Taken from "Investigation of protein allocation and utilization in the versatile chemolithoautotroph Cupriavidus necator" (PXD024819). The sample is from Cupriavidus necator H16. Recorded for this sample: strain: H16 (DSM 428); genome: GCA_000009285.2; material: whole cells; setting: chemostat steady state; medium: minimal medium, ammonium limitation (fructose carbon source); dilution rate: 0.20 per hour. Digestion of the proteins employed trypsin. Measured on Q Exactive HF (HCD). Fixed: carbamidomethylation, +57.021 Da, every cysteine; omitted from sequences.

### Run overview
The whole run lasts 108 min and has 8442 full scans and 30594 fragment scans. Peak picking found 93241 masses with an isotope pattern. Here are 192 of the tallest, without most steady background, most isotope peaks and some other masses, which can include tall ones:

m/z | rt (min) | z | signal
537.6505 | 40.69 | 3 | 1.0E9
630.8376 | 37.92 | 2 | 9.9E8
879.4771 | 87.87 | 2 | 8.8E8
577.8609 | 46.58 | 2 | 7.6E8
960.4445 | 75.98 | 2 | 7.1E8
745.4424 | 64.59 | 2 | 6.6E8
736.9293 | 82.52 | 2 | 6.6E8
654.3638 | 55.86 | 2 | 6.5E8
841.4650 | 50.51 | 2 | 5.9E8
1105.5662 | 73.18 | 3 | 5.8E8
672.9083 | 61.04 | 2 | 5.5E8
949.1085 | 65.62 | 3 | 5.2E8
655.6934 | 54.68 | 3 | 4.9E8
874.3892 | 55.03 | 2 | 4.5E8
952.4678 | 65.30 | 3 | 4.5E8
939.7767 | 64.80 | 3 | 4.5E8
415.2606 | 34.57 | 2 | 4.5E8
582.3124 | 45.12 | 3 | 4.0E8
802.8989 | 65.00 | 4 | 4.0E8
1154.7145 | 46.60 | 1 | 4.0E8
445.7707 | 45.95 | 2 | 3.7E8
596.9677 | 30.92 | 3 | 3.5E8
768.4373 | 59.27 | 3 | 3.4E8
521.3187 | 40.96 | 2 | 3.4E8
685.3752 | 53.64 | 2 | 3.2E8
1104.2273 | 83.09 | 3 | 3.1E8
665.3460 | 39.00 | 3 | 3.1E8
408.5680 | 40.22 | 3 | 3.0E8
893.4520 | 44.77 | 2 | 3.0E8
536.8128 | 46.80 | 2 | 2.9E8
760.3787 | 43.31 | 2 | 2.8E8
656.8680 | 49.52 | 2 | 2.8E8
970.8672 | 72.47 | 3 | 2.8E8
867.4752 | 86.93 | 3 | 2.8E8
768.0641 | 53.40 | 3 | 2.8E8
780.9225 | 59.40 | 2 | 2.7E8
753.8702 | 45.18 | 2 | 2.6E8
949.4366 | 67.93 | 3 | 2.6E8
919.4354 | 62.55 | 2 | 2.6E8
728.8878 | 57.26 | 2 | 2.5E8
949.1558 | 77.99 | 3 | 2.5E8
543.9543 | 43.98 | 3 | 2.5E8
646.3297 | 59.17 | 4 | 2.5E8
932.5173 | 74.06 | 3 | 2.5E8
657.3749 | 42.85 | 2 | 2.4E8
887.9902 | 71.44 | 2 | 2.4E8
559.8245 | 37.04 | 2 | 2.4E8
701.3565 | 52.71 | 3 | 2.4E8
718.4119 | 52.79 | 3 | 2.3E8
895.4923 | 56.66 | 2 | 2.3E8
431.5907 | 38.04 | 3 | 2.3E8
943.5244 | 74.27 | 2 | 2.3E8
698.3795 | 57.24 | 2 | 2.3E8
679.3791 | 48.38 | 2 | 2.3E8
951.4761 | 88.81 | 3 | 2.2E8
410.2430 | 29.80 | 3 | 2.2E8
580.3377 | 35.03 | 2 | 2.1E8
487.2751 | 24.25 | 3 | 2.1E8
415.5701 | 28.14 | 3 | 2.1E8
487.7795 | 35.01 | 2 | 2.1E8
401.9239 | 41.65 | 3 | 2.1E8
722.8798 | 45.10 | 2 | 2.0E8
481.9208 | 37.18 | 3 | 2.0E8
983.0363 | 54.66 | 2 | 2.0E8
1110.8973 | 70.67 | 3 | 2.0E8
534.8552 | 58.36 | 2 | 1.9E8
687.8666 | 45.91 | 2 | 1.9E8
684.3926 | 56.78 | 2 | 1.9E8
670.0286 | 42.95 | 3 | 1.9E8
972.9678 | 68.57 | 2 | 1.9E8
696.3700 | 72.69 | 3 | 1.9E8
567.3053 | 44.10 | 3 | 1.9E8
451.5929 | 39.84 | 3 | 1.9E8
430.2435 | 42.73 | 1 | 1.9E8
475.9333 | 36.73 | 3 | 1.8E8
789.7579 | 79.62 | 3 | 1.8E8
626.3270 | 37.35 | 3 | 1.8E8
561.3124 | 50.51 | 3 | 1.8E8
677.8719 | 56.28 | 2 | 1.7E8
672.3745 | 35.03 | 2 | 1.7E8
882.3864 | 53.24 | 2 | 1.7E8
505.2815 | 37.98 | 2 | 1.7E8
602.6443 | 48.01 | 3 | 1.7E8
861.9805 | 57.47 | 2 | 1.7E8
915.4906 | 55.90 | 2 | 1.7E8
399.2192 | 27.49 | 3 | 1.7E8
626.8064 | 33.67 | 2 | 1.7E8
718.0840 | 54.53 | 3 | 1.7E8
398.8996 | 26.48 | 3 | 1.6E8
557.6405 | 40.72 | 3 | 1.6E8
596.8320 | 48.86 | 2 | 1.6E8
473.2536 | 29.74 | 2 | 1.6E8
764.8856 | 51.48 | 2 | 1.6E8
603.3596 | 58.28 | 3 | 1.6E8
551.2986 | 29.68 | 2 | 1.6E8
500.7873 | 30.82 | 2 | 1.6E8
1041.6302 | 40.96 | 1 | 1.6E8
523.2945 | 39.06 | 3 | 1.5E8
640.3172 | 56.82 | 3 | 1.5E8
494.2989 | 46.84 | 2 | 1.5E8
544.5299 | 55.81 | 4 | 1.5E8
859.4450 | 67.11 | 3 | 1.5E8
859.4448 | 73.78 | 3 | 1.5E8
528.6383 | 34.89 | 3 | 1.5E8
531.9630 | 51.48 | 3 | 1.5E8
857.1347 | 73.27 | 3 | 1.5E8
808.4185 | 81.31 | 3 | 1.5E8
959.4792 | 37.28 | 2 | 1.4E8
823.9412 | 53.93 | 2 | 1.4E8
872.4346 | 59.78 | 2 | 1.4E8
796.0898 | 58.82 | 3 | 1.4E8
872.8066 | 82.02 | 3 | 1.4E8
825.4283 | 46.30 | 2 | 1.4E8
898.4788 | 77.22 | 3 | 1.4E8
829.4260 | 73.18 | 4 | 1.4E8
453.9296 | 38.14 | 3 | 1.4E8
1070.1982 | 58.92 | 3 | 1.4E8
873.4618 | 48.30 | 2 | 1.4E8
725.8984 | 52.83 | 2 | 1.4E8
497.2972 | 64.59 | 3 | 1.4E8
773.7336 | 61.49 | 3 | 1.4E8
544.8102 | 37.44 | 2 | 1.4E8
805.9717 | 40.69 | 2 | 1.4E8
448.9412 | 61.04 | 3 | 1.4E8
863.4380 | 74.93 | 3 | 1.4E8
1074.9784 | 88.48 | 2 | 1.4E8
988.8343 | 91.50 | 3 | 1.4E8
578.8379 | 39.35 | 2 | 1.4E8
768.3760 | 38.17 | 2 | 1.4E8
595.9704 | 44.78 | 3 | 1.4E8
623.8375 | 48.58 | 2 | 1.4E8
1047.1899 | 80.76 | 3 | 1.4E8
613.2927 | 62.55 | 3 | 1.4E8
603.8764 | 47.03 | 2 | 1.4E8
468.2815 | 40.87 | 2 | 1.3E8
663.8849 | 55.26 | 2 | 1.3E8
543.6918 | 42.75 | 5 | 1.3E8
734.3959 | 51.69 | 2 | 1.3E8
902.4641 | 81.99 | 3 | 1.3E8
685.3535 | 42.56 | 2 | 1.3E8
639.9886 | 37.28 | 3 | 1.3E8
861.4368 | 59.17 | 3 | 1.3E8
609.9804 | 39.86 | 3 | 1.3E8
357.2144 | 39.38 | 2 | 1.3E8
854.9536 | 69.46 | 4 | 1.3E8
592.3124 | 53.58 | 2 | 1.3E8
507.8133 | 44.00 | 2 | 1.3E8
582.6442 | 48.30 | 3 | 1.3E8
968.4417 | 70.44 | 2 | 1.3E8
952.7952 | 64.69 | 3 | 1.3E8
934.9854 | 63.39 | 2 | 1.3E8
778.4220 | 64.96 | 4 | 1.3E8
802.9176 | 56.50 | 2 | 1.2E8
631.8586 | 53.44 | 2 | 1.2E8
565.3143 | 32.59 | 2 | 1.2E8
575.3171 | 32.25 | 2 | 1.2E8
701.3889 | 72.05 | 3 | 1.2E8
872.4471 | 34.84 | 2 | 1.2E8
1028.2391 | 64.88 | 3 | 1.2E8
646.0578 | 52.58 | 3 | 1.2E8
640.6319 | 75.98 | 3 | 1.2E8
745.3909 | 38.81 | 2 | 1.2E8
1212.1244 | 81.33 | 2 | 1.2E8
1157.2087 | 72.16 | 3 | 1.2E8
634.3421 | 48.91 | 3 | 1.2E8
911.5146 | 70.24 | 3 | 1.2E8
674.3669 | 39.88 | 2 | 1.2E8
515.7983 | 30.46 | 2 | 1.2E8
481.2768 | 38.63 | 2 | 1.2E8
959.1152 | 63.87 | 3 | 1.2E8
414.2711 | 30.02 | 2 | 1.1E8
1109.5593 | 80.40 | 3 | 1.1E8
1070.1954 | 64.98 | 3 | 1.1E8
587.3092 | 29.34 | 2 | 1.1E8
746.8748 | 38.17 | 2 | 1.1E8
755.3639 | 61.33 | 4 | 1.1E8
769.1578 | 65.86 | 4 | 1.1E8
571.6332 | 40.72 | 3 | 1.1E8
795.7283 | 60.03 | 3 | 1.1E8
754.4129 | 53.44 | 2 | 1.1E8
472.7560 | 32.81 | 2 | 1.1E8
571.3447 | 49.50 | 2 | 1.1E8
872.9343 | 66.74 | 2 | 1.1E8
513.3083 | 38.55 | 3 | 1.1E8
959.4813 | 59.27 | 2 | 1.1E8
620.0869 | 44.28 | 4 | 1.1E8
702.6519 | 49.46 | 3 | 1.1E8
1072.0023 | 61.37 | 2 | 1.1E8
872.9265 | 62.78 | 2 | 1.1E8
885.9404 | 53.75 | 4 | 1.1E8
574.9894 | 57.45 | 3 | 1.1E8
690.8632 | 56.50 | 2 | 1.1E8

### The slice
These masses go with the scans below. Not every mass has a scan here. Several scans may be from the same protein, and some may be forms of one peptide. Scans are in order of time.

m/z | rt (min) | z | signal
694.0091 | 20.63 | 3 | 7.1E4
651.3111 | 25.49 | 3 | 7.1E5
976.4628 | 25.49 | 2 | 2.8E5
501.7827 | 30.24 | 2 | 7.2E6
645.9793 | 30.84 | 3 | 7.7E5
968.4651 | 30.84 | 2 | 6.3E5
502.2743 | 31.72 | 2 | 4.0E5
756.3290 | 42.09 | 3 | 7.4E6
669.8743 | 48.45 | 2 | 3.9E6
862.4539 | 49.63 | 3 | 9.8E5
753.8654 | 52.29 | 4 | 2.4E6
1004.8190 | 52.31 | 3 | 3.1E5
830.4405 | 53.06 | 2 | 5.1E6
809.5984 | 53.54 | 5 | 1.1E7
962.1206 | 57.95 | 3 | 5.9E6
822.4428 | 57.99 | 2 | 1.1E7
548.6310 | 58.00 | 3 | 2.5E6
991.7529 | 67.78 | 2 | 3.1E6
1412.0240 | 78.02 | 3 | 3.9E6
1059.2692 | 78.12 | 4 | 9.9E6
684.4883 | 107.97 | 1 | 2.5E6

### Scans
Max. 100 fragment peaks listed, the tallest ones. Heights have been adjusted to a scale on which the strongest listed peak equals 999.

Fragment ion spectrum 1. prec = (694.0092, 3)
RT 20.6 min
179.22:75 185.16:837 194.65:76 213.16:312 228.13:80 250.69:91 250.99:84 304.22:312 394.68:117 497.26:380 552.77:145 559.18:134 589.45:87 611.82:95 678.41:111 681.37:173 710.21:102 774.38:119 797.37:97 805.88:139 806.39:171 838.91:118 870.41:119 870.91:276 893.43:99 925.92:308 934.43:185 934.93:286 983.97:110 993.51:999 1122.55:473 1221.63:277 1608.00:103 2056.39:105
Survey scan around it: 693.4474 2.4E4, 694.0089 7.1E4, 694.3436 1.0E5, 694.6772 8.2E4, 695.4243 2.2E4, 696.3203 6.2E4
Fragment ions:
* 681.37 = y6
* 993.51 = y9 +PSQ
* 497.26 = y9++
* 1122.55 = y10 +E
* 1221.63 = y11 +V
* 805.88 = y15++
* 870.41 = y16++ +E
* 934.43 = y17++ +Q
* 983.97 = y18++ +V
* 213.16 = b2 +IV
* 552.77 = y10-H2O++
* 797.37 = y15-NH3++
* 925.92 = y17-NH3++
* 185.16 = a2
* 228.13 = internal VQ
* 806.39 = y15++ isotope
* 934.93 = y17++ isotope
First choice: IVQEGNM(ox)AVEPSQSGYARK (strong)
From: Type VI secretion system contractile sheath large subunit (tssC, Q0JYF9)

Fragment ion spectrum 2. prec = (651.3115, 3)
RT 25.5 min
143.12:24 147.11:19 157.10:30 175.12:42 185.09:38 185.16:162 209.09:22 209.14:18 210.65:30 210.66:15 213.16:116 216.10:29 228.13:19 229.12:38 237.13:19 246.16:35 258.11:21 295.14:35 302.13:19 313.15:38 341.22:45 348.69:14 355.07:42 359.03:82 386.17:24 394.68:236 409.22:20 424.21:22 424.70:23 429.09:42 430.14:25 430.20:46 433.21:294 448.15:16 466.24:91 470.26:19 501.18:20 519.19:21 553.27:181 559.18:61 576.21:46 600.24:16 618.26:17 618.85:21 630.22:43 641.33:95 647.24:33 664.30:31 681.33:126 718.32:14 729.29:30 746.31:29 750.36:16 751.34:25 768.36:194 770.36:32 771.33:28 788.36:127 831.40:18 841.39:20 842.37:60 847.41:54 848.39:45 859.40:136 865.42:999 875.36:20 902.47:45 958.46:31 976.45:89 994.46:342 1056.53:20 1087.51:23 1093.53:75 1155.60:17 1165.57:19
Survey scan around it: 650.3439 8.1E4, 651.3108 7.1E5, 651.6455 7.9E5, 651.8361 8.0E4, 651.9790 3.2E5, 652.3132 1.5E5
Compared with scan 1, this peptide measures about 128.09 Da lighter. Shared peaks include scan 1's b2. Shifted by that mass, divided by the ion's charge: that scan's y6 to 553.27 (y5 here), y9 to 865.42 (y8 here), y9++ to 433.21 (y8++ here), y10 to 994.46 (y9 here), y11 to 1093.53 (y10 here).
Fragment ions:
* 175.12 = y1 +R
* 246.16 = y2 +A
* 409.22 = y3 +Y
* 466.24 = y4 +G
* 553.27 = y5 +S
* 681.33 = y6 +Q
* 768.36 = y7 +S
* 865.42 = y8 +P
* 433.21 = y8++
* 994.46 = y9 +E
* 1093.53 = y10 +V
* 213.16 = b2 +IV
* 341.22 = b3 +Q
* 470.26 = b4 +E
* 641.33 = b6 +GN
* 788.36 = b7 +M(ox)
* 859.40 = b8 +A
* 958.46 = b9 +V
* 1087.51 = b10 +E
* 664.30 = y6-NH3
* 750.36 = y7-H2O
* 751.34 = y7-NH3
* 847.41 = y8-H2O
* 848.39 = y8-NH3
* 424.21 = y8-H2O++
* 424.70 = y8-NH3++
* 976.45 = y9-H2O
* 770.36 = b7-H2O
* 771.33 = b7-NH3
* 841.39 = b8-H2O
* 842.37 = b8-NH3
* 185.16 = a2
* 831.40 = a8
* 157.10 = internal PS-CO
* 185.09 = internal PS
* 216.10 = internal SQ
* 228.13 = internal VQ
* 229.12 = internal VE
* 258.11 = internal QE
* 295.14 = internal PSQ-H2O
* 313.15 = internal PSQ
* 448.15 = internal EGNM(ox)
First choice: IVQEGNM(ox)AVEPSQSGYAR (very strong)
From: Type VI secretion system contractile sheath large subunit (tssC, Q0JYF9)

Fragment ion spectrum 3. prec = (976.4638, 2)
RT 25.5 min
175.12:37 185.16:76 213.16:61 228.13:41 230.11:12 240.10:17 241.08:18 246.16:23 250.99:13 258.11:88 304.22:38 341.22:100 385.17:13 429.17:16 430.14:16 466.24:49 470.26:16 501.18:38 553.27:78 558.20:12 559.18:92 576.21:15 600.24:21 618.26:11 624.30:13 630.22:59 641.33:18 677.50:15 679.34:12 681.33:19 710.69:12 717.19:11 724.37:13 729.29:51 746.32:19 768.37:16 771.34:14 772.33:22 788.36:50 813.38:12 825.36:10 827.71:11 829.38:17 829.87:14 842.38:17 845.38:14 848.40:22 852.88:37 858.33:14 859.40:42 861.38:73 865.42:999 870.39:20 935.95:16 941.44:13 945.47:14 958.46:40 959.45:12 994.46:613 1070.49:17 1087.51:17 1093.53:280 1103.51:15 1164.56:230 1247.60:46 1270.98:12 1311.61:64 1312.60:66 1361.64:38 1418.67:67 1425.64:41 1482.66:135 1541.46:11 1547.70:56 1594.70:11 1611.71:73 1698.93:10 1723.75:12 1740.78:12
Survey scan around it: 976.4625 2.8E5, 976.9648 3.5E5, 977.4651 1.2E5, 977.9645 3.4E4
Same neutral mass as scan 2, at another charge and at about the same time. Shared peaks include that scan's y2, y4, y5, y6, y7, y8, y9 and y10.
Fragment ions:
* 175.12 = y1 +R
* 246.16 = y2 +A
* 466.24 = y4 +GY
* 553.27 = y5 +S
* 681.33 = y6 +Q
* 768.37 = y7 +S
* 865.42 = y8 +P
* 994.46 = y9 +E
* 1093.53 = y10 +V
* 1164.56 = y11 +A
* 1311.61 = y12 +M(ox)
* 1425.64 = y13 +N
* 1482.66 = y14 +G
* 1611.71 = y15 +E
* 870.39 = y16++ +Q
* 213.16 = b2 +IV
* 341.22 = b3 +Q
* 470.26 = b4 +E
* 641.33 = b6 +GN
* 788.36 = b7 +M(ox)
* 859.40 = b8 +A
* 958.46 = b9 +V
* 1087.51 = b10 +E
* 848.40 = y8-NH3
* 1247.60 = y12-CH4SO
* 1361.64 = y13-CH4SO
* 1418.67 = y14-CH4SO
* 1547.70 = y15-CH4SO
* 861.38 = y16-H2O++
* 624.30 = b6-NH3
* 771.34 = b7-NH3
* 842.38 = b8-NH3
* 941.44 = b9-NH3
* 1070.49 = b10-NH3
* 185.16 = a2
* 228.13 = internal VQ
* 230.11 = internal QE-CO
* 240.10 = internal QE-H2O
* 258.11 = internal QE
* 429.17 = internal QEGN
First choice: IVQEGNM(ox)AVEPSQSGYAR (very strong)
From: Type VI secretion system contractile sheath large subunit (tssC, Q0JYF9)

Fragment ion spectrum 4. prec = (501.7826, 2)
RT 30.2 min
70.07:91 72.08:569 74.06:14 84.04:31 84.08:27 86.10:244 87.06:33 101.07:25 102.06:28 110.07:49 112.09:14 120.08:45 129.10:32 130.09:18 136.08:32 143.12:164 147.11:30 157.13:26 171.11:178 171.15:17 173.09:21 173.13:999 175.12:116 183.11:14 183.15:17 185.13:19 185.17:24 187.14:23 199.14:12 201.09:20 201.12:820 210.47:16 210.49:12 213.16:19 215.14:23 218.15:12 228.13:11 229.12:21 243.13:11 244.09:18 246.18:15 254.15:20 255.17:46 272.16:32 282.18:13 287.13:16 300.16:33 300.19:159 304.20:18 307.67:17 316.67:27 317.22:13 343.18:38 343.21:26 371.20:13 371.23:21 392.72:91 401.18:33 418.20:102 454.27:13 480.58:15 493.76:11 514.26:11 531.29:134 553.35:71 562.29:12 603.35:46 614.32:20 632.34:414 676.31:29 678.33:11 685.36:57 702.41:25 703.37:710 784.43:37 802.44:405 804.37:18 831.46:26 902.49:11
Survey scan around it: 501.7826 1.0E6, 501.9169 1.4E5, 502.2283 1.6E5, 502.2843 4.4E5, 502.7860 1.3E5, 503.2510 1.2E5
Fragment ions:
* 175.12 = y1 +R
* 418.20 = y3 +NE
* 531.29 = y4 +I
* 632.34 = y5 +T
* 316.67 = y5++
* 703.37 = y6 +A
* 802.44 = y7 +V
* 201.12 = b2 +SL
* 300.19 = b3 +V
* 371.23 = b4 +A
* 287.13 = y2-NH3
* 401.18 = y3-NH3
* 514.26 = y4-NH3
* 614.32 = y5-H2O
* 307.67 = y5-H2O++
* 685.36 = y6-H2O
* 343.18 = y6-H2O++
* 784.43 = y7-H2O
* 392.72 = y7-H2O++
* 183.11 = b2-H2O
* 282.18 = b3-H2O
* 454.27 = b5-H2O
* 173.13 = a2
* 143.12 = internal VA-CO
* 171.11 = internal VA
* 173.09 = internal AT
* 185.17 = internal LV-CO
* 187.14 = internal TI-CO
* 213.16 = internal LV
* 215.14 = internal TI
* 228.13 = internal IN
* 244.09 = internal NE
* 254.15 = internal VAT-H2O
* 272.16 = internal VAT
* 72.08 = V immonium
* 74.06 = T immonium
* 84.04 = E-H2O immonium
* 86.10 = L/I immonium
* 87.06 = N immonium
* 102.06 = E immonium
* 112.09 = R-NH3 immonium
First choice: SLVATINER (very strong)
From: Type VI secretion system contractile sheath large subunit (tssC, Q0JYF9)

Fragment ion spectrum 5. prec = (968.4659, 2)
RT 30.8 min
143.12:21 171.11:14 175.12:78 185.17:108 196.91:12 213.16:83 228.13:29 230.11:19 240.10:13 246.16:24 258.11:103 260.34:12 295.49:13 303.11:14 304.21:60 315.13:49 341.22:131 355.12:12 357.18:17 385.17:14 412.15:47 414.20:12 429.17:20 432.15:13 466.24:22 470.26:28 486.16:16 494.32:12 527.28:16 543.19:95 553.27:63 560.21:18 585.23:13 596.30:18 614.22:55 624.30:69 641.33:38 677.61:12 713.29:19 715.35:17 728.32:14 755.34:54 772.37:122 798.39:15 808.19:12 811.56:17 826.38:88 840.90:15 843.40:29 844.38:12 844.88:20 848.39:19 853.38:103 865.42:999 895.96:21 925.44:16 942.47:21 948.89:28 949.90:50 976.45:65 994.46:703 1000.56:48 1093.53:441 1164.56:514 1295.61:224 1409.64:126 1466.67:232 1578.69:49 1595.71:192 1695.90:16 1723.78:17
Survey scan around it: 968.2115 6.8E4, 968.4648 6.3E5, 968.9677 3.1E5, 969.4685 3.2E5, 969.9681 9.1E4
Relative to scan 2, this peptide measures about 16.00 Da lighter. Recurring here: that scan's b6, y1, y2, y4, y5, y8, y9 and y10. Moved by the same mass: scan 2's b7 to 772.37, b8 to 843.40, b9 to 942.47.
Fragment ions:
* 175.12 = y1 +R
* 246.16 = y2 +A
* 466.24 = y4 +GY
* 553.27 = y5 +S
* 865.42 = y8 +PSQ
* 994.46 = y9 +E
* 1093.53 = y10 +V
* 1164.56 = y11 +A
* 1295.61 = y12 +M
* 1409.64 = y13 +N
* 1466.67 = y14 +G
* 1595.71 = y15 +E
* 1723.78 = y16 +Q
* 213.16 = b2 +IV
* 341.22 = b3 +Q
* 470.26 = b4 +E
* 527.28 = b5 +G
* 641.33 = b6 +N
* 772.37 = b7 +M
* 843.40 = b8 +A
* 942.47 = b9 +V
* 848.39 = y8-NH3
* 976.45 = y9-H2O
* 1578.69 = y15-NH3
* 853.38 = y16-H2O++
* 624.30 = b6-NH3
* 755.34 = b7-NH3
* 826.38 = b8-NH3
* 925.44 = b9-NH3
* 185.17 = a2
* 143.12 = internal AV-CO
* 171.11 = internal AV
* 228.13 = internal VQ
* 230.11 = internal QE-CO
* 240.10 = internal QE-H2O
* 258.11 = internal QE
* 303.11 = internal GNM
* 315.13 = internal QEG
* 357.18 = internal VQE
* 414.20 = internal VQEG
* 429.17 = internal QEGN
* 432.15 = internal EGNM
First choice: IVQEGNMAVEPSQSGYAR (very strong)
From: Type VI secretion system contractile sheath large subunit (tssC, Q0JYF9)

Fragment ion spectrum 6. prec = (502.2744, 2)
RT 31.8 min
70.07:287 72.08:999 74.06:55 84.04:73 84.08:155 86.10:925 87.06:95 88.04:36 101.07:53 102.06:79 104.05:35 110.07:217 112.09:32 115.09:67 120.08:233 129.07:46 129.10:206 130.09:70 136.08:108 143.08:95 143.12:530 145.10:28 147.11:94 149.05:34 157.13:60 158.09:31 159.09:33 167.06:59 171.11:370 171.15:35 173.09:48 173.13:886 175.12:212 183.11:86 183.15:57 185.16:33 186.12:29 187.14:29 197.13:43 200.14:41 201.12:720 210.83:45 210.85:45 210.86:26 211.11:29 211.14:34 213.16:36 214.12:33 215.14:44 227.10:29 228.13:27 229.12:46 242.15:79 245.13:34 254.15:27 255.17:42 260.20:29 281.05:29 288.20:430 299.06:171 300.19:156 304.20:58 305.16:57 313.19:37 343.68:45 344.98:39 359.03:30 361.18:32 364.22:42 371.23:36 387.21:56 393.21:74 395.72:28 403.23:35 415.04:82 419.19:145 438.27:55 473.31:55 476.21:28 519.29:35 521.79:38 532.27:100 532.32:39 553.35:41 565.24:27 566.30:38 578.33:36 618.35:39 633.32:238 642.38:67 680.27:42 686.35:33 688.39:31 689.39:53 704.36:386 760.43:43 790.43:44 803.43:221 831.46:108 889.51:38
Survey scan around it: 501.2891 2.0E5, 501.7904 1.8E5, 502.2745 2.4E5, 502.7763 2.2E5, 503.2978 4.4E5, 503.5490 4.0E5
Compared with scan 4, the neutral mass is about 0.98 Da heavier. Recurring here: that scan's b2, b3, b4 and y1. Moved by the same mass: scan 4's y3 to 419.19, y4 to 532.27, y5 to 633.32, y6 to 704.36, y7 to 803.43.
Fragment ions:
* 175.12 = y1 +R
* 419.19 = y3 +N(deam)E
* 532.27 = y4 +I
* 633.32 = y5 +T
* 704.36 = y6 +A
* 803.43 = y7 +V
* 201.12 = b2 +SL
* 300.19 = b3 +V
* 371.23 = b4 +A
* 158.09 = y1-NH3
* 686.35 = y6-H2O
* 343.68 = y6-H2O++
* 393.21 = y7-H2O++
* 183.11 = b2-H2O
* 173.13 = a2
* 143.12 = internal VA-CO
* 145.10 = internal AT-CO
* 171.11 = internal VA
* 173.09 = internal AT
* 185.16 = internal LV-CO
* 187.14 = internal TI-CO
* 197.13 = internal TI-H2O
* 213.16 = internal LV
* 215.14 = internal TI
* 229.12 = internal IN(deam)
* 72.08 = V immonium
* 74.06 = T immonium
* 84.04 = E-H2O immonium
* 86.10 = L/I immonium
* 102.06 = E immonium
* 112.09 = R-NH3 immonium
First choice: SLVATIN(deam)ER (strong)
From: Type VI secretion system contractile sheath large subunit (tssC, Q0JYF9)

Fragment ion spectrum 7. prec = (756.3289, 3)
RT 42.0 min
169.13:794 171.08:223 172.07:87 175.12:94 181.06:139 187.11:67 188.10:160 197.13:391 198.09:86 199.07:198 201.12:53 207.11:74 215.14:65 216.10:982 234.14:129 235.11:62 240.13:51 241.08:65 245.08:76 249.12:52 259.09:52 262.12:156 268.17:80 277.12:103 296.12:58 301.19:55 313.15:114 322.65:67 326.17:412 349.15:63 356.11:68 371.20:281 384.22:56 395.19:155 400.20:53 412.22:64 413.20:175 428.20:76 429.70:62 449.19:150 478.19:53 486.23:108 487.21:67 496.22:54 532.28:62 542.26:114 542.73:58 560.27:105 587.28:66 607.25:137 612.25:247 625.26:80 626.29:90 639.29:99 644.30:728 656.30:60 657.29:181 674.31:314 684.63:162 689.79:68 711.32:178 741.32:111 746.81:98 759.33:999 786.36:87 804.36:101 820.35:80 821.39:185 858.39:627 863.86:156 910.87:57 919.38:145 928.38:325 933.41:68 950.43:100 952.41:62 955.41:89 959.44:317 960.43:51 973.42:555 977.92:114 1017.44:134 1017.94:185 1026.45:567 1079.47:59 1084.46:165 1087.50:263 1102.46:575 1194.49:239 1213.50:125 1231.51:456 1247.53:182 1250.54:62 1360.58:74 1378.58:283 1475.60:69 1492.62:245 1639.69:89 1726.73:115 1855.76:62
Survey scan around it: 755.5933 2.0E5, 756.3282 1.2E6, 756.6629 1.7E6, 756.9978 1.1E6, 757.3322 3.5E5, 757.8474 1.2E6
Fragment ions:
* 234.14 = y2 +SK
* 371.20 = y3 +H
* 486.23 = y4 +D
* 587.28 = y5 +T
* 644.30 = y6 +G
* 322.65 = y6++
* 759.33 = y7 +D
* 858.39 = y8 +V
* 429.70 = y8++
* 973.42 = y9 +D
* 487.21 = y9++
* 1102.46 = y10 +E
* 1231.51 = y11 +E
* 1378.58 = y12 +F
* 689.79 = y12++
* 1492.62 = y13 +N
* 746.81 = y13++
* 1639.69 = y14 +F
* 820.35 = y14++
* 1726.73 = y15 +S
* 863.86 = y15++
* 1855.76 = y16 +E
* 928.38 = y16++
* 977.92 = y17++ +V
* 1026.45 = y18++ +P
* 684.63 = y18+++
* 216.10 = b2 +TN
* 313.15 = b3 +P
* 412.22 = b4 +V
* 235.11 = y4-NH3++
* 626.29 = y6-H2O
* 741.32 = y7-H2O
* 955.41 = y9-H2O
* 1084.46 = y10-H2O
* 542.73 = y10-H2O++
* 1213.50 = y11-H2O
* 607.25 = y11-H2O++
* 1360.58 = y12-H2O
* 1475.60 = y13-NH3
* 919.38 = y16-H2O++
* 1017.94 = y18-NH3++
* 198.09 = b2-H2O
* 199.07 = b2-NH3
* 296.12 = b3-NH3
* 395.19 = b4-NH3
* 188.10 = a2
* 384.22 = a4
* 169.13 = internal PV-CO
* 197.13 = internal PV
* 241.08 = internal EE-H2O
* 245.08 = internal ED
* 249.12 = internal FE-CO
* 259.09 = internal EE
* 262.12 = internal FN
* 277.12 = internal FE
* 326.17 = internal PVE
* 349.15 = internal SFN
* 413.20 = internal PVES
* 478.19 = internal ESFN
* 496.22 = internal SFNF
* 560.27 = internal PVESF
* 674.31 = internal PVESFN
First choice: TNPVESFNFEEDVDGTDHSK (very strong)
From: Type VI secretion system contractile sheath large subunit (tssC, Q0JYF9)

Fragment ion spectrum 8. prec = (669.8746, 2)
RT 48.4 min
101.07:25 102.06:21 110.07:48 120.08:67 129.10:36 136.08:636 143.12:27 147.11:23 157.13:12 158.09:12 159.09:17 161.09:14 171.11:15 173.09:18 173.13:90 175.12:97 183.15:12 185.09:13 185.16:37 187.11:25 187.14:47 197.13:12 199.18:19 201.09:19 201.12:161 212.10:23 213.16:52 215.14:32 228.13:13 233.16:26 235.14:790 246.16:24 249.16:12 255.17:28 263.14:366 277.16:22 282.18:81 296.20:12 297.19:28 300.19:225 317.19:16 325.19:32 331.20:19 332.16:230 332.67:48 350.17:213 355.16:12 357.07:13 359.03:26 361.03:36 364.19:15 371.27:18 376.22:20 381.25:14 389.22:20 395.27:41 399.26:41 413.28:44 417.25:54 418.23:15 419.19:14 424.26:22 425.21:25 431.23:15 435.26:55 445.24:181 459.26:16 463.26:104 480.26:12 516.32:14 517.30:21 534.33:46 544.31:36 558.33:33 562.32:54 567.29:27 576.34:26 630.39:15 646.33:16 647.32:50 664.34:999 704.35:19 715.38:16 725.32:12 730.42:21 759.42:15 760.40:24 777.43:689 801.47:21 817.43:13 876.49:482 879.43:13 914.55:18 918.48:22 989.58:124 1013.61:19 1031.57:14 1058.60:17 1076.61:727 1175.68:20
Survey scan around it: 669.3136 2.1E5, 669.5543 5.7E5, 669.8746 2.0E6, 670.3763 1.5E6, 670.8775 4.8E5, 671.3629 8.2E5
Fragment ions:
* 175.12 = y1 +R
* 246.16 = y2 +A
* 480.26 = y4 +YA
* 567.29 = y5 +S
* 664.34 = y6 +P
* 332.67 = y6++
* 777.43 = y7 +L
* 389.22 = y7++
* 876.49 = y8 +V
* 989.58 = y9 +L
* 1076.61 = y10 +S
* 1175.68 = y11 +V
* 263.14 = b2 +YV
* 350.17 = b3 +S
* 463.26 = b4 +L
* 562.32 = b5 +V
* 158.09 = y1-NH3
* 646.33 = y6-H2O
* 647.32 = y6-NH3
* 759.42 = y7-H2O
* 760.40 = y7-NH3
* 1058.60 = y10-H2O
* 332.16 = b3-H2O
* 445.24 = b4-H2O
* 544.31 = b5-H2O
* 235.14 = a2
* 435.26 = a4
* 534.33 = a5
* 173.13 = internal SL-CO
* 185.09 = internal PS
* 185.16 = internal LV-CO
* 187.11 = internal VS
* 201.12 = internal SL
* 213.16 = internal LV
* 282.18 = internal VSL-H2O
* 300.19 = internal VSL
* 399.26 = internal VSLV
* 413.28 = internal SLVL
* 419.19 = internal PSYA
* 136.08 = Y immonium
First choice: YVSLVLPSYAAR (very strong)
From: Type VI secretion system contractile sheath large subunit (tssC, Q0JYF9)

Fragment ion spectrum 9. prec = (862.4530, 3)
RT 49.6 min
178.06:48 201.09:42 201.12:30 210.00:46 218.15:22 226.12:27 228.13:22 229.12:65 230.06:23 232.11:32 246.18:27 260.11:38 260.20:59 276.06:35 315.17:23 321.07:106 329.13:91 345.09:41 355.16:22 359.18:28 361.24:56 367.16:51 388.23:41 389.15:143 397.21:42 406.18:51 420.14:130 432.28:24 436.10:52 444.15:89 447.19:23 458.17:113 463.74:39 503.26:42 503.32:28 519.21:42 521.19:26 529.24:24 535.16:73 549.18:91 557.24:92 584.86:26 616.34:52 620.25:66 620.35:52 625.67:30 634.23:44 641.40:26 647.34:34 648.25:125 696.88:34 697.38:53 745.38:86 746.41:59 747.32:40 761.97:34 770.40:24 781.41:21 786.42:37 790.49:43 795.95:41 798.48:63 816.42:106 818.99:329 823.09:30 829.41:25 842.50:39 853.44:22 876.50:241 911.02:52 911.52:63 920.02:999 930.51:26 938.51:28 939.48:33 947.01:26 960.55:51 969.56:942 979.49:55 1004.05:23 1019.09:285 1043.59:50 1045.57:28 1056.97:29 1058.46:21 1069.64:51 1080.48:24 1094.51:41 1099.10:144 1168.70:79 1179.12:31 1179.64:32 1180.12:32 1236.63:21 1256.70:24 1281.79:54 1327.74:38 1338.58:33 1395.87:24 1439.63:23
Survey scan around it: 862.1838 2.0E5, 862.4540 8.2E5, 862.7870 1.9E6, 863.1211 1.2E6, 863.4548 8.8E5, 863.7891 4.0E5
Fragment ions:
* 260.20 = y2 +LK
* 361.24 = y3 +T
* 432.28 = y4 +A
* 503.32 = y5 +A
* 842.50 = y8 +PEI
* 1069.64 = y10 +AR
* 1168.70 = y11 +V
* 584.86 = y11++
* 1281.79 = y12 +I
* 641.40 = y12++
* 761.97 = y15++ +GAL
* 790.49 = y16++ +G
* 818.99 = y17++ +G
* 876.50 = y18++ +D
* 920.02 = y19++ +S
* 969.56 = y20++ +V
* 1019.09 = y21++ +V
* 1099.10 = y22++ +C
* 1179.12 = y23++ +C
* 786.42 = y23+++
* 1236.63 = y24++ +D
* 229.12 = b2 +LD
* 389.15 = b3 +C
* 549.18 = b4 +C
* 648.25 = b5 +V
* 747.32 = b6 +V
* 911.02 = y19-H2O++
* 960.55 = y20-H2O++
* 201.12 = a2
* 521.19 = a4
* 620.25 = a5
* 232.11 = internal CV-CO
* 260.11 = internal CV
* 276.06 = internal DC
* 321.07 = internal CC
* 359.18 = internal CVV
* 420.14 = internal CCV
* 436.10 = internal DCC
* 519.21 = internal CCVV
* 535.16 = internal DCCV
* 911.52 = y19-H2O++ isotope
First choice: LDCCVVSDGGGALIVARPEIAATLK (very strong)
From: Acetyl-CoA acetyltransferase (H16_A1297, Q0KC34)

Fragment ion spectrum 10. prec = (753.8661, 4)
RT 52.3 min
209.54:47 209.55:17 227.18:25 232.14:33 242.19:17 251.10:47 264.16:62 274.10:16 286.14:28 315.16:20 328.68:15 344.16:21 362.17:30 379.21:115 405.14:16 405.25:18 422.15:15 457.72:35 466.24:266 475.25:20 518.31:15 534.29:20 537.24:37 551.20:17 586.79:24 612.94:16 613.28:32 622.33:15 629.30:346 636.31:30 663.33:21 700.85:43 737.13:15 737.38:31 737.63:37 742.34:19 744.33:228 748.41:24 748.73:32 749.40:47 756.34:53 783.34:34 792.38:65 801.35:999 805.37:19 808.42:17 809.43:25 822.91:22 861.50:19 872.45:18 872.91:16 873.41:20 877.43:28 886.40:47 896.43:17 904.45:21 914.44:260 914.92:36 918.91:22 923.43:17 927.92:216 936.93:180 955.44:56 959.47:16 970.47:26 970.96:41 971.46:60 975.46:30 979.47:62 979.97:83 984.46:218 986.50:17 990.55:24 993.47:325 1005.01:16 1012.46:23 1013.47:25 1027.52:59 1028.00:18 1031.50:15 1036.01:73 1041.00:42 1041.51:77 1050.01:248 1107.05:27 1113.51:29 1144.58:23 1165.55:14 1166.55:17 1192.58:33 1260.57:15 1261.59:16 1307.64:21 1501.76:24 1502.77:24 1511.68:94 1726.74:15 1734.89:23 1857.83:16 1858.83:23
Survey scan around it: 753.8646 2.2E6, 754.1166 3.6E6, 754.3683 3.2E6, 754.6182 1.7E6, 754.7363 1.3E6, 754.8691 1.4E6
Fragment ions:
* 232.14 = y2 +GR
* 379.21 = y3 +F
* 466.24 = y4 +S
* 629.30 = y5 +Y
* 315.16 = y5++
* 744.33 = y6 +D
* 801.35 = y7 +G
* 914.44 = y8 +I
* 457.72 = y8++
* 1027.52 = y9 +L
* 1501.76 = y13
* 242.19 = b2 +KI
* 405.25 = b3 +Y
* 534.29 = b4 +E
* 663.33 = b5 +E
* 792.38 = b6 +E
* 955.44 = b7 +Y
* 1012.46 = b8 +G
* 1113.51 = b9 +T
* 1260.57 = b10 +F
* 1511.68 = b13 +GGH
* 756.34 = b13++
* 886.40 = b15++ +PY
* 936.93 = b16++ +T
* 993.47 = b17++ +L
* 1050.01 = b18++ +L
* 1192.58 = b21++ +IGD
* 783.34 = y7-H2O
* 896.43 = y8-H2O
* 1166.55 = y21-H2O++
* 927.92 = b16-H2O++
* 984.46 = b17-H2O++
* 1041.00 = b18-H2O++
* 227.18 = internal LL
* 251.10 = internal YS
* 286.14 = internal IGD
* 344.16 = internal PYT-H2O
* 362.17 = internal PYT
* 422.15 = internal YEE
* 475.25 = internal PYTL
* 551.20 = internal YEEE
* 1013.47 = b8 isotope
* 1041.51 = b18-H2O++ isotope
* 1261.59 = b10 isotope
* 1502.77 = y13 isotope
First choice: KIYEEEYGTFGGHPYTLLIGDYSFGR (very strong)
From: Type VI secretion system contractile sheath large subunit (tssC, Q0JYF9)
Looks chimeric with: RVRDEMGLTNVEIMVPFVR (3+), giving y4 518.31, y6 748.41, y7 861.50, y8 990.55, y15 1734.89

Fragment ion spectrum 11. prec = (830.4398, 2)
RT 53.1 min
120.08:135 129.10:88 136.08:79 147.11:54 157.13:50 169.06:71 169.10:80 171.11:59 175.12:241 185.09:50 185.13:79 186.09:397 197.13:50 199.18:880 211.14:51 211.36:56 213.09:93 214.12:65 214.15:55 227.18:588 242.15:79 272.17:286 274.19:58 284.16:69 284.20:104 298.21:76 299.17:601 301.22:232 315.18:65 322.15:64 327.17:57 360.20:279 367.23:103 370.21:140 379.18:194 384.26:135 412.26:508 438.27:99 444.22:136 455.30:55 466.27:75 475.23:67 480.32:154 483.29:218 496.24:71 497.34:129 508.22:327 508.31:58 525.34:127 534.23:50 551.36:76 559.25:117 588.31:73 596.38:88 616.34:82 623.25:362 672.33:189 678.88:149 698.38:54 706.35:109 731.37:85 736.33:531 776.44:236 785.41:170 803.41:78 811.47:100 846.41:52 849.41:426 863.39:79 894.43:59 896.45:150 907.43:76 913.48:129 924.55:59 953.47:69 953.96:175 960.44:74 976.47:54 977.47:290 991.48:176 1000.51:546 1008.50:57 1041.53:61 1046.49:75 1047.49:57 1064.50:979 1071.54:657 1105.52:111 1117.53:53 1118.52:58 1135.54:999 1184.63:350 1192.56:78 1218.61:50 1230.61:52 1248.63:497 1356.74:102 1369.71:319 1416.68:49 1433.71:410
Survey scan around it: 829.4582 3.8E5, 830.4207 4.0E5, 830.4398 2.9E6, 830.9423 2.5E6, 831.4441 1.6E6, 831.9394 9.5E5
Fragment ions:
* 175.12 = y1 +R
* 322.15 = y2 +M(ox)
* 379.18 = y3 +G
* 508.22 = y4 +E
* 623.25 = y5 +D
* 736.33 = y6 +L
* 849.41 = y7 +I
* 977.47 = y8 +Q
* 1064.50 = y9 +S
* 1135.54 = y10 +A
* 1248.63 = y11 +L
* 1433.71 = y13 +GQ
* 227.18 = b2 +LI
* 284.20 = b3 +G
* 412.26 = b4 +Q
* 525.34 = b5 +L
* 596.38 = b6 +A
* 811.47 = b8 +SQ
* 924.55 = b9 +I
* 315.18 = y3-CH4SO
* 444.22 = y4-CH4SO
* 559.25 = y5-CH4SO
* 672.33 = y6-CH4SO
* 785.41 = y7-CH4SO
* 913.48 = y8-CH4SO
* 960.44 = y8-NH3
* 1000.51 = y9-CH4SO
* 1046.49 = y9-H2O
* 1047.49 = y9-NH3
* 1071.54 = y10-CH4SO
* 1117.53 = y10-H2O
* 1118.52 = y10-NH3
* 1184.63 = y11-CH4SO
* 1230.61 = y11-H2O
* 1369.71 = y13-CH4SO
* 1416.68 = y13-NH3
* 508.31 = b5-NH3
* 199.18 = a2
* 384.26 = a4
* 497.34 = a5
* 157.13 = internal LA-CO
* 171.11 = internal IG
* 185.13 = internal LA
* 186.09 = internal GQ
* 214.15 = internal QL-CO
* 242.15 = internal QL
* 299.17 = internal IGQ
* 370.21 = internal GQLA
First choice: LIGQLASQILDEGM(ox)R (very strong)
From: Type VI secretion system contractile sheath large subunit (tssC, Q0JYF9)

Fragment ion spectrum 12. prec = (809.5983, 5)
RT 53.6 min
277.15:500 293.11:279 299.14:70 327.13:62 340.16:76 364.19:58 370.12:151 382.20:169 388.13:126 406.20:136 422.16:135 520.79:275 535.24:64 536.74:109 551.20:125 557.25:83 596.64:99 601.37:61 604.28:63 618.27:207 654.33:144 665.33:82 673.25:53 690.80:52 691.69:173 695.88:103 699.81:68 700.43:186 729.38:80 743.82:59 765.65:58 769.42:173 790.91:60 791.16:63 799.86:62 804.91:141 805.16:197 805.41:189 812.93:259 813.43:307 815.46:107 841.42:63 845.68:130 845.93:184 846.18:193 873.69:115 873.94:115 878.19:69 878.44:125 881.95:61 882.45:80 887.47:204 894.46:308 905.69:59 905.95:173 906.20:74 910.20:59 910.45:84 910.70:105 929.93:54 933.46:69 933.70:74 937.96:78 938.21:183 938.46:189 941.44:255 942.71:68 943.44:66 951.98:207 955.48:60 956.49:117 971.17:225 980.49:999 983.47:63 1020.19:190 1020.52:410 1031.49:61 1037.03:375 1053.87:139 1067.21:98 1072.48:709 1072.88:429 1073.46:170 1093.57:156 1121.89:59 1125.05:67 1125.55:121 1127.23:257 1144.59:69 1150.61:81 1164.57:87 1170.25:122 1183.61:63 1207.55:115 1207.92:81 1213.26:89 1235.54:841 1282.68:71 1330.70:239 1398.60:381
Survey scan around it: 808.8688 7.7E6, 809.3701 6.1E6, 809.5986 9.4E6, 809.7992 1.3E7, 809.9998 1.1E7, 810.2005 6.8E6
Fragment ions:
* 601.37 = y5
* 700.43 = y6 +V
* 815.46 = y7 +D
* 520.79 = y9++ +PQ
* 695.88 = y12++ +GRH
* 769.42 = y13++ +F
* 812.93 = y14++ +S
* 894.46 = y15++ +Y
* 596.64 = y15+++
* 951.98 = y16++ +D
* 980.49 = y17++ +G
* 1037.03 = y18++ +I
* 691.69 = y18+++
* 1093.57 = y19++ +L
* 729.38 = y19+++
* 1330.70 = y23++
* 887.47 = y23+++
* 971.17 = y26+++ +GGH
* 1020.19 = y27+++ +F
* 1053.87 = y28+++ +T
* 1072.88 = y29+++ +G
* 1127.23 = y30+++ +Y
* 1170.25 = y31+++ +E
* 1213.26 = y32+++ +E
* 277.15 = b2 +IY
* 406.20 = b3 +E
* 535.24 = b4 +E
* 370.12 = internal EEE-H2O
* 388.13 = internal EEE
* 422.16 = internal YEE
* 551.20 = internal YEEE
* 813.43 = y14++ isotope
* 1020.52 = y27+++ isotope
First choice: IYEEEYGTFGGHPYTLLIGDYSFGRHPQDVALLER selected as M+1 (very strong)
From: Type VI secretion system contractile sheath large subunit (tssC, Q0JYF9)

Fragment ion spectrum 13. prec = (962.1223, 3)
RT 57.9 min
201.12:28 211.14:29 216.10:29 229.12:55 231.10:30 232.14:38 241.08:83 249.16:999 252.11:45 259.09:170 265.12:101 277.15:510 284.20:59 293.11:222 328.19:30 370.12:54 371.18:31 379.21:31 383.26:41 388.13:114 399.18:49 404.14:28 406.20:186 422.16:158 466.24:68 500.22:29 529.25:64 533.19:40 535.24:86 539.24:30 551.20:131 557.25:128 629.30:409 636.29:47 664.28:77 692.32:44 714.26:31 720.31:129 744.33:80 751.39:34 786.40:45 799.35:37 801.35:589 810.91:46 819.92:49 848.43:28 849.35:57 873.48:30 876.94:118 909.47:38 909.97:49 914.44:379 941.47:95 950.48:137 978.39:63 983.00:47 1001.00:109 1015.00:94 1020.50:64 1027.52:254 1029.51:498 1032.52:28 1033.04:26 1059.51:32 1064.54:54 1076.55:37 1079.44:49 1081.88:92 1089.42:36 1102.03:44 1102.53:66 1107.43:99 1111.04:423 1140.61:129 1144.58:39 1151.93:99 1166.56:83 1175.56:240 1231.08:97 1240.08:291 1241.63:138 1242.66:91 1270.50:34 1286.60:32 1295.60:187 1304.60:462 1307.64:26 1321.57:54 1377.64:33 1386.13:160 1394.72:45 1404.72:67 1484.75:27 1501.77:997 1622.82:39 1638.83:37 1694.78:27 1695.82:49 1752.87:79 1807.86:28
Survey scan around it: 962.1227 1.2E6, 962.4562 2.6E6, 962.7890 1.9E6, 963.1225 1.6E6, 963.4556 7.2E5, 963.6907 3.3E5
Compared with scan 10, the neutral mass is about 128.09 Da lighter. Shared peaks include that scan's y3, y4, y5, y6, y7, y8, y9 and y13. Moved by the same mass: that scan's b3 to 277.15 (b2 here), b4 to 406.20 (b3 here), b5 to 535.24 (b4 here), b6 to 664.28 (b5 here).
Fragment ions:
* 232.14 = y2 +GR
* 379.21 = y3 +F
* 466.24 = y4 +S
* 629.30 = y5 +Y
* 744.33 = y6 +D
* 801.35 = y7 +G
* 914.44 = y8 +I
* 1027.52 = y9 +L
* 1140.61 = y10 +L
* 1404.72 = y12 +YT
* 1501.77 = y13 +P
* 751.39 = y13++
* 1638.83 = y14 +H
* 819.92 = y14++
* 848.43 = y15++ +G
* 1752.87 = y16 +G
* 876.94 = y16++
* 950.48 = y17++ +F
* 1001.00 = y18++ +T
* 1029.51 = y19++ +G
* 1111.04 = y20++ +Y
* 1175.56 = y21++ +E
* 1240.08 = y22++ +E
* 1304.60 = y23++ +E
* 1386.13 = y24++ +Y
* 277.15 = b2 +IY
* 406.20 = b3 +E
* 535.24 = b4 +E
* 664.28 = b5 +E
* 1484.75 = y13-NH3
* 810.91 = y14-H2O++
* 941.47 = y17-H2O++
* 1020.50 = y19-H2O++
* 1102.03 = y20-H2O++
* 1102.53 = y20-NH3++
* 1166.56 = y21-H2O++
* 1231.08 = y22-H2O++
* 1295.60 = y23-H2O++
* 249.16 = a2
* 636.29 = a5
* 231.10 = internal EE-CO
* 241.08 = internal EE-H2O
* 252.11 = internal GGH
* 259.09 = internal EE
* 265.12 = internal YT
* 284.20 = internal LIG
* 293.11 = internal YE
* 370.12 = internal EEE-H2O
* 388.13 = internal EEE
* 399.18 = internal FGGH
* 404.14 = internal YEE-H2O
* 422.16 = internal YEE
* 551.20 = internal YEEE
First choice: IYEEEYGTFGGHPYTLLIGDYSFGR (very strong)
From: Type VI secretion system contractile sheath large subunit (tssC, Q0JYF9)

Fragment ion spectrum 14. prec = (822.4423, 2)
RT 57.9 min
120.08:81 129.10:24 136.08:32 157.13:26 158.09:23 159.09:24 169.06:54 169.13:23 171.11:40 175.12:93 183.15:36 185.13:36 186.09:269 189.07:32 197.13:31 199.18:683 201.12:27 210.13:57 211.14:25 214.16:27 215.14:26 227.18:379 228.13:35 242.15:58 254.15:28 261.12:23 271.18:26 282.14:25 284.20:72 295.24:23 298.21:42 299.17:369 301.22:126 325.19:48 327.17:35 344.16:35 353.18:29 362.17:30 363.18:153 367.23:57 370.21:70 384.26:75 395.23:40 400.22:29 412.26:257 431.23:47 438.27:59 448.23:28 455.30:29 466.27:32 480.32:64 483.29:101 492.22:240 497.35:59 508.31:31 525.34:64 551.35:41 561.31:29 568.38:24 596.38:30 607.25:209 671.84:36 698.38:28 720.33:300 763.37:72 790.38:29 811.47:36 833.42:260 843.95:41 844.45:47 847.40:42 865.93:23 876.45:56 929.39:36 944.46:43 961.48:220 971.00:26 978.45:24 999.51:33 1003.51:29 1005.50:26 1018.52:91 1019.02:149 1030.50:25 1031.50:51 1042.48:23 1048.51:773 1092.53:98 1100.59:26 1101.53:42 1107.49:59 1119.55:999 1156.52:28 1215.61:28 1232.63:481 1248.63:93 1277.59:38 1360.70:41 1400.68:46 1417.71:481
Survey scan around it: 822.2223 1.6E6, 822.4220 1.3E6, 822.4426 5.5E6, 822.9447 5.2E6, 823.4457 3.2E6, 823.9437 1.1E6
Relative to scan 11, this peptide measures about 15.99 Da lighter. Shared peaks include that scan's b2, b3, b4, b5, b6, b8 and y1. Shifted by that mass: scan 11's y3 to 363.18, y4 to 492.22, y5 to 607.25, y6 to 720.33, y7 to 833.42.
Fragment ions:
* 175.12 = y1 +R
* 363.18 = y3 +GM
* 492.22 = y4 +E
* 607.25 = y5 +D
* 720.33 = y6 +L
* 833.42 = y7 +I
* 961.48 = y8 +Q
* 1048.51 = y9 +S
* 1119.55 = y10 +A
* 1232.63 = y11 +L
* 1360.70 = y12 +Q
* 1417.71 = y13 +G
* 227.18 = b2 +LI
* 284.20 = b3 +G
* 412.26 = b4 +Q
* 525.34 = b5 +L
* 596.38 = b6 +A
* 811.47 = b8 +SQ
* 158.09 = y1-NH3
* 944.46 = y8-NH3
* 1030.50 = y9-H2O
* 1101.53 = y10-H2O
* 1215.61 = y11-NH3
* 671.84 = y12-H2O++
* 1400.68 = y13-NH3
* 395.23 = b4-NH3
* 508.31 = b5-NH3
* 199.18 = a2
* 384.26 = a4
* 497.35 = a5
* 568.38 = a6
* 157.13 = internal LA-CO
* 171.11 = internal IG
* 185.13 = internal LA
* 186.09 = internal GQ
* 189.07 = internal GM
* 214.16 = internal QL-CO
* 242.15 = internal QL
* 299.17 = internal IGQ
* 370.21 = internal GQLA
First choice: LIGQLASQILDEGMR (very strong)
From: Type VI secretion system contractile sheath large subunit (tssC, Q0JYF9)
Looks chimeric with: RDSVFGQGMEIGVSEISDISWR (3+), giving y3 448.23, y4 561.31, y6 763.37, b7 790.38, b8 847.40, y7 876.45, b9 978.45, y8 1005.50, y9 1092.53, b10 1107.49, y11 1248.63, b12 1277.59

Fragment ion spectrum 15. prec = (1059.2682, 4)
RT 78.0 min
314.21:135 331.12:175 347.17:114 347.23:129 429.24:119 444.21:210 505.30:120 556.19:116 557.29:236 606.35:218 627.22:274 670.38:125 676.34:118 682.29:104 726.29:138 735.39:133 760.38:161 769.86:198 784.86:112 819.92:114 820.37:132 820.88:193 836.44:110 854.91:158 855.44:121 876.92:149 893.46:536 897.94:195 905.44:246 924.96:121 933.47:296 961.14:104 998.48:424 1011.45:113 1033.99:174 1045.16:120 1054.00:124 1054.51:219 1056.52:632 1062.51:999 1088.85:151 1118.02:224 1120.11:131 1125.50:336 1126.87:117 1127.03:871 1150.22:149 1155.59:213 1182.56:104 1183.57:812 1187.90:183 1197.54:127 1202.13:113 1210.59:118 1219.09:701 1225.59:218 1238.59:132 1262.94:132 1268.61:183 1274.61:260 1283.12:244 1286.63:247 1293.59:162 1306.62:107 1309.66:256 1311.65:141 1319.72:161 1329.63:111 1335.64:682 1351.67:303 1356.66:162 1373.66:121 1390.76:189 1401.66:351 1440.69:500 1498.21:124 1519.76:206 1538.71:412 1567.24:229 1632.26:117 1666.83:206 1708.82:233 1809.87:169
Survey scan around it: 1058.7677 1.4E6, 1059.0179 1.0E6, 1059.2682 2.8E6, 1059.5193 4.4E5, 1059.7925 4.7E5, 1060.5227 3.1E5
Fragment ions:
* 347.23 = y3 +SLK
* 505.30 = y5 +GT
* 606.35 = y6 +T
* 735.39 = y7 +E
* 836.44 = y8 +T
* 893.46 = y9 +G
* 1056.52 = y10 +Y
* 1155.59 = y11 +V
* 1286.63 = y12 +M
* 1401.66 = y13 +D
* 1538.71 = y14 +H
* 769.86 = y14++
* 1708.82 = y16 +GL
* 854.91 = y16++
* 1809.87 = y17 +T
* 905.44 = y17++
* 998.48 = y18++ +W
* 1033.99 = y19++ +A
* 1062.51 = y20++ +G
* 1127.03 = y21++ +E
* 1183.57 = y22++ +L
* 1219.09 = y23++ +A
* 1283.12 = y24++ +Q
* 1356.66 = y25++ +F
* 1440.69 = y27++ +PA
* 1498.21 = y28++ +D
* 1632.26 = y30++ +MH
* 1187.90 = y33+++ +NAI
* 1225.59 = y34+++ +L
* 1306.62 = y36+++ +DQ
* 1335.64 = y37+++ +S
* 314.21 = b3 +LLS
* 429.24 = b4 +D
* 557.29 = b5 +Q
* 670.38 = b6 +L
* 1351.67 = b12
* 676.34 = b12++
* 1519.76 = b14 +PA
* 760.38 = b14++
* 1666.83 = b15 +F
* 897.94 = b16++ +Q
* 933.47 = b17++ +A
* 1268.61 = y12-H2O
* 1118.02 = y21-H2O++
* 1210.59 = y23-NH3++
* 1274.61 = y24-NH3++
* 331.12 = internal SDQ
* 347.17 = internal AFQ
* 444.21 = internal LSDQ
First choice: LLSDQLNAIMHDPAFQALEGAWTGLHDMVYGTETGTSLK selected as M+3 (very strong)
From: Type VI secretion system contractile sheath large subunit (tssC, Q0JYF9)

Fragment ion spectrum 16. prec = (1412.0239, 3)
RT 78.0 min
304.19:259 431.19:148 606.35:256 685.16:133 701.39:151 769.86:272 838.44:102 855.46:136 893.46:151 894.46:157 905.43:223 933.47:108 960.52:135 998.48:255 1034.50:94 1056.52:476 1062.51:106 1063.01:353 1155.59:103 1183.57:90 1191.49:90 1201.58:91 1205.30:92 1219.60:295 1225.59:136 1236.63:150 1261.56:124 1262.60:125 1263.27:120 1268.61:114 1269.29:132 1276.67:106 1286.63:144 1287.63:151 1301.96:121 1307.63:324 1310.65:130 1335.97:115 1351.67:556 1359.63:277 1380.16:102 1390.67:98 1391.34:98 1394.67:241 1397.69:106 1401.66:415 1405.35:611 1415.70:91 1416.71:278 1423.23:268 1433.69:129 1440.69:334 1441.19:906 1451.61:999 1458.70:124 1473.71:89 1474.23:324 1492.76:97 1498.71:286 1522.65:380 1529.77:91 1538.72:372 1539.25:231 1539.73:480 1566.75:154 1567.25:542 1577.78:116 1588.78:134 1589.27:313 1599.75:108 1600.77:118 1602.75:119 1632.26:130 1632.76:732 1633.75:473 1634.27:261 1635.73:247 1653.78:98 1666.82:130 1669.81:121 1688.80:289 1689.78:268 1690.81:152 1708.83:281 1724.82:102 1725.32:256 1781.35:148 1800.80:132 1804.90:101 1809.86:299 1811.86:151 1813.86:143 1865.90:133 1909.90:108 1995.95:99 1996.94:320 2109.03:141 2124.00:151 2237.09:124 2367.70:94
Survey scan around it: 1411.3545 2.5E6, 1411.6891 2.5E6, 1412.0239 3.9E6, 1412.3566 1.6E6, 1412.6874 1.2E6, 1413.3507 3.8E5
Fragment ions:
* 606.35 = y6
* 893.46 = y9 +GTE
* 1056.52 = y10 +Y
* 1155.59 = y11 +V
* 1286.63 = y12 +M
* 1401.66 = y13 +D
* 1538.72 = y14 +H
* 769.86 = y14++
* 1708.83 = y16 +GL
* 1809.86 = y17 +T
* 905.43 = y17++
* 1995.95 = y18 +W
* 998.48 = y18++
* 2124.00 = y20 +GA
* 1062.51 = y20++
* 1183.57 = y22++ +LE
* 1440.69 = y27++
* 1566.75 = y29++ +HD
* 1632.26 = y30++ +M
* 1688.80 = y31++ +I
* 1781.35 = y33++ +NA
* 855.46 = b8
* 1236.63 = b11 +IMH
* 1351.67 = b12 +D
* 1666.82 = b15 +PAF
* 933.47 = b17++ +QA
* 1415.70 = b26++
* 1669.81 = b30++
* 1268.61 = y12-H2O
* 1690.81 = y16-H2O
* 838.44 = b8-NH3
* 1689.78 = b31-NH3++
* 1405.35 = precursor-NH3+++
* 431.19 = internal DPAF
* 894.46 = y9 isotope
* 1063.01 = y20++ isotope
* 1287.63 = y12 isotope
* 1441.19 = y27++ isotope
* 1539.73 = y14 isotope
* 1567.25 = y29++ isotope
* 1632.76 = y30++ isotope
* 1996.94 = y18 isotope
First choice: LLSDQLNAIMHDPAFQALEGAWTGLHDMVYGTETGTSLK selected as M+3 (very strong)
From: Type VI secretion system contractile sheath large subunit (tssC, Q0JYF9)

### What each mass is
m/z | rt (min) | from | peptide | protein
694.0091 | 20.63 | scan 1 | IVQEGNM(ox)AVEPSQSGYARK | tssC
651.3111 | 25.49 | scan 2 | IVQEGNM(ox)AVEPSQSGYAR | tssC
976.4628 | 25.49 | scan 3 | IVQEGNM(ox)AVEPSQSGYAR | tssC
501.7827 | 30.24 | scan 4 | SLVATINER | tssC
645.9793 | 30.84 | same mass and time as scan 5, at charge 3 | IVQEGNMAVEPSQSGYAR | tssC
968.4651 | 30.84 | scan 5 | IVQEGNMAVEPSQSGYAR | tssC
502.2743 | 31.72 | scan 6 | SLVATIN(deam)ER | tssC
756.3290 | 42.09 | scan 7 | TNPVESFNFEEDVDGTDHSK | tssC
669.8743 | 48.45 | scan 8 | YVSLVLPSYAAR | tssC
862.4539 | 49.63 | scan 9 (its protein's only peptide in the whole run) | LDCCVVSDGGGALIVARPEIAATLK | Acetyl-CoA acetyltransferase (Q0KC34) (rests on one peptide)
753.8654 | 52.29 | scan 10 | KIYEEEYGTFGGHPYTLLIGDYSFGR | tssC
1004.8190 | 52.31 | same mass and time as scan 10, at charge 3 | KIYEEEYGTFGGHPYTLLIGDYSFGR | tssC
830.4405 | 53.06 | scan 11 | LIGQLASQILDEGM(ox)R | tssC
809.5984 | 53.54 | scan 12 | IYEEEYGTFGGHPYTLLIGDYSFGRHPQDVALLER selected as M+1 | tssC
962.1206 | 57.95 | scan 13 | IYEEEYGTFGGHPYTLLIGDYSFGR | tssC
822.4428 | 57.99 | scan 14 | LIGQLASQILDEGMR | tssC
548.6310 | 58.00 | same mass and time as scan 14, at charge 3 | LIGQLASQILDEGMR | tssC
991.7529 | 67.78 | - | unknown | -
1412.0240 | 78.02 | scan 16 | LLSDQLNAIMHDPAFQALEGAWTGLHDMVYGTETGTSLK selected as M+3 | tssC
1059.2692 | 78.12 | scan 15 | LLSDQLNAIMHDPAFQALEGAWTGLHDMVYGTETGTSLK selected as M+3 | tssC
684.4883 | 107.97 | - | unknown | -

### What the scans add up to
- Scans 1, 2, 3, 4, 5, 6, 7, 8, 10, 11, 12, 13, 14, 15 and 16: 10 peptides of Type VI secretion system contractile sheath large subunit (tssC, Q0JYF9). These scans cover residues 32-65, 71-79, 86-124, 153-188, 246-257 and 264-283 of its 503 residues.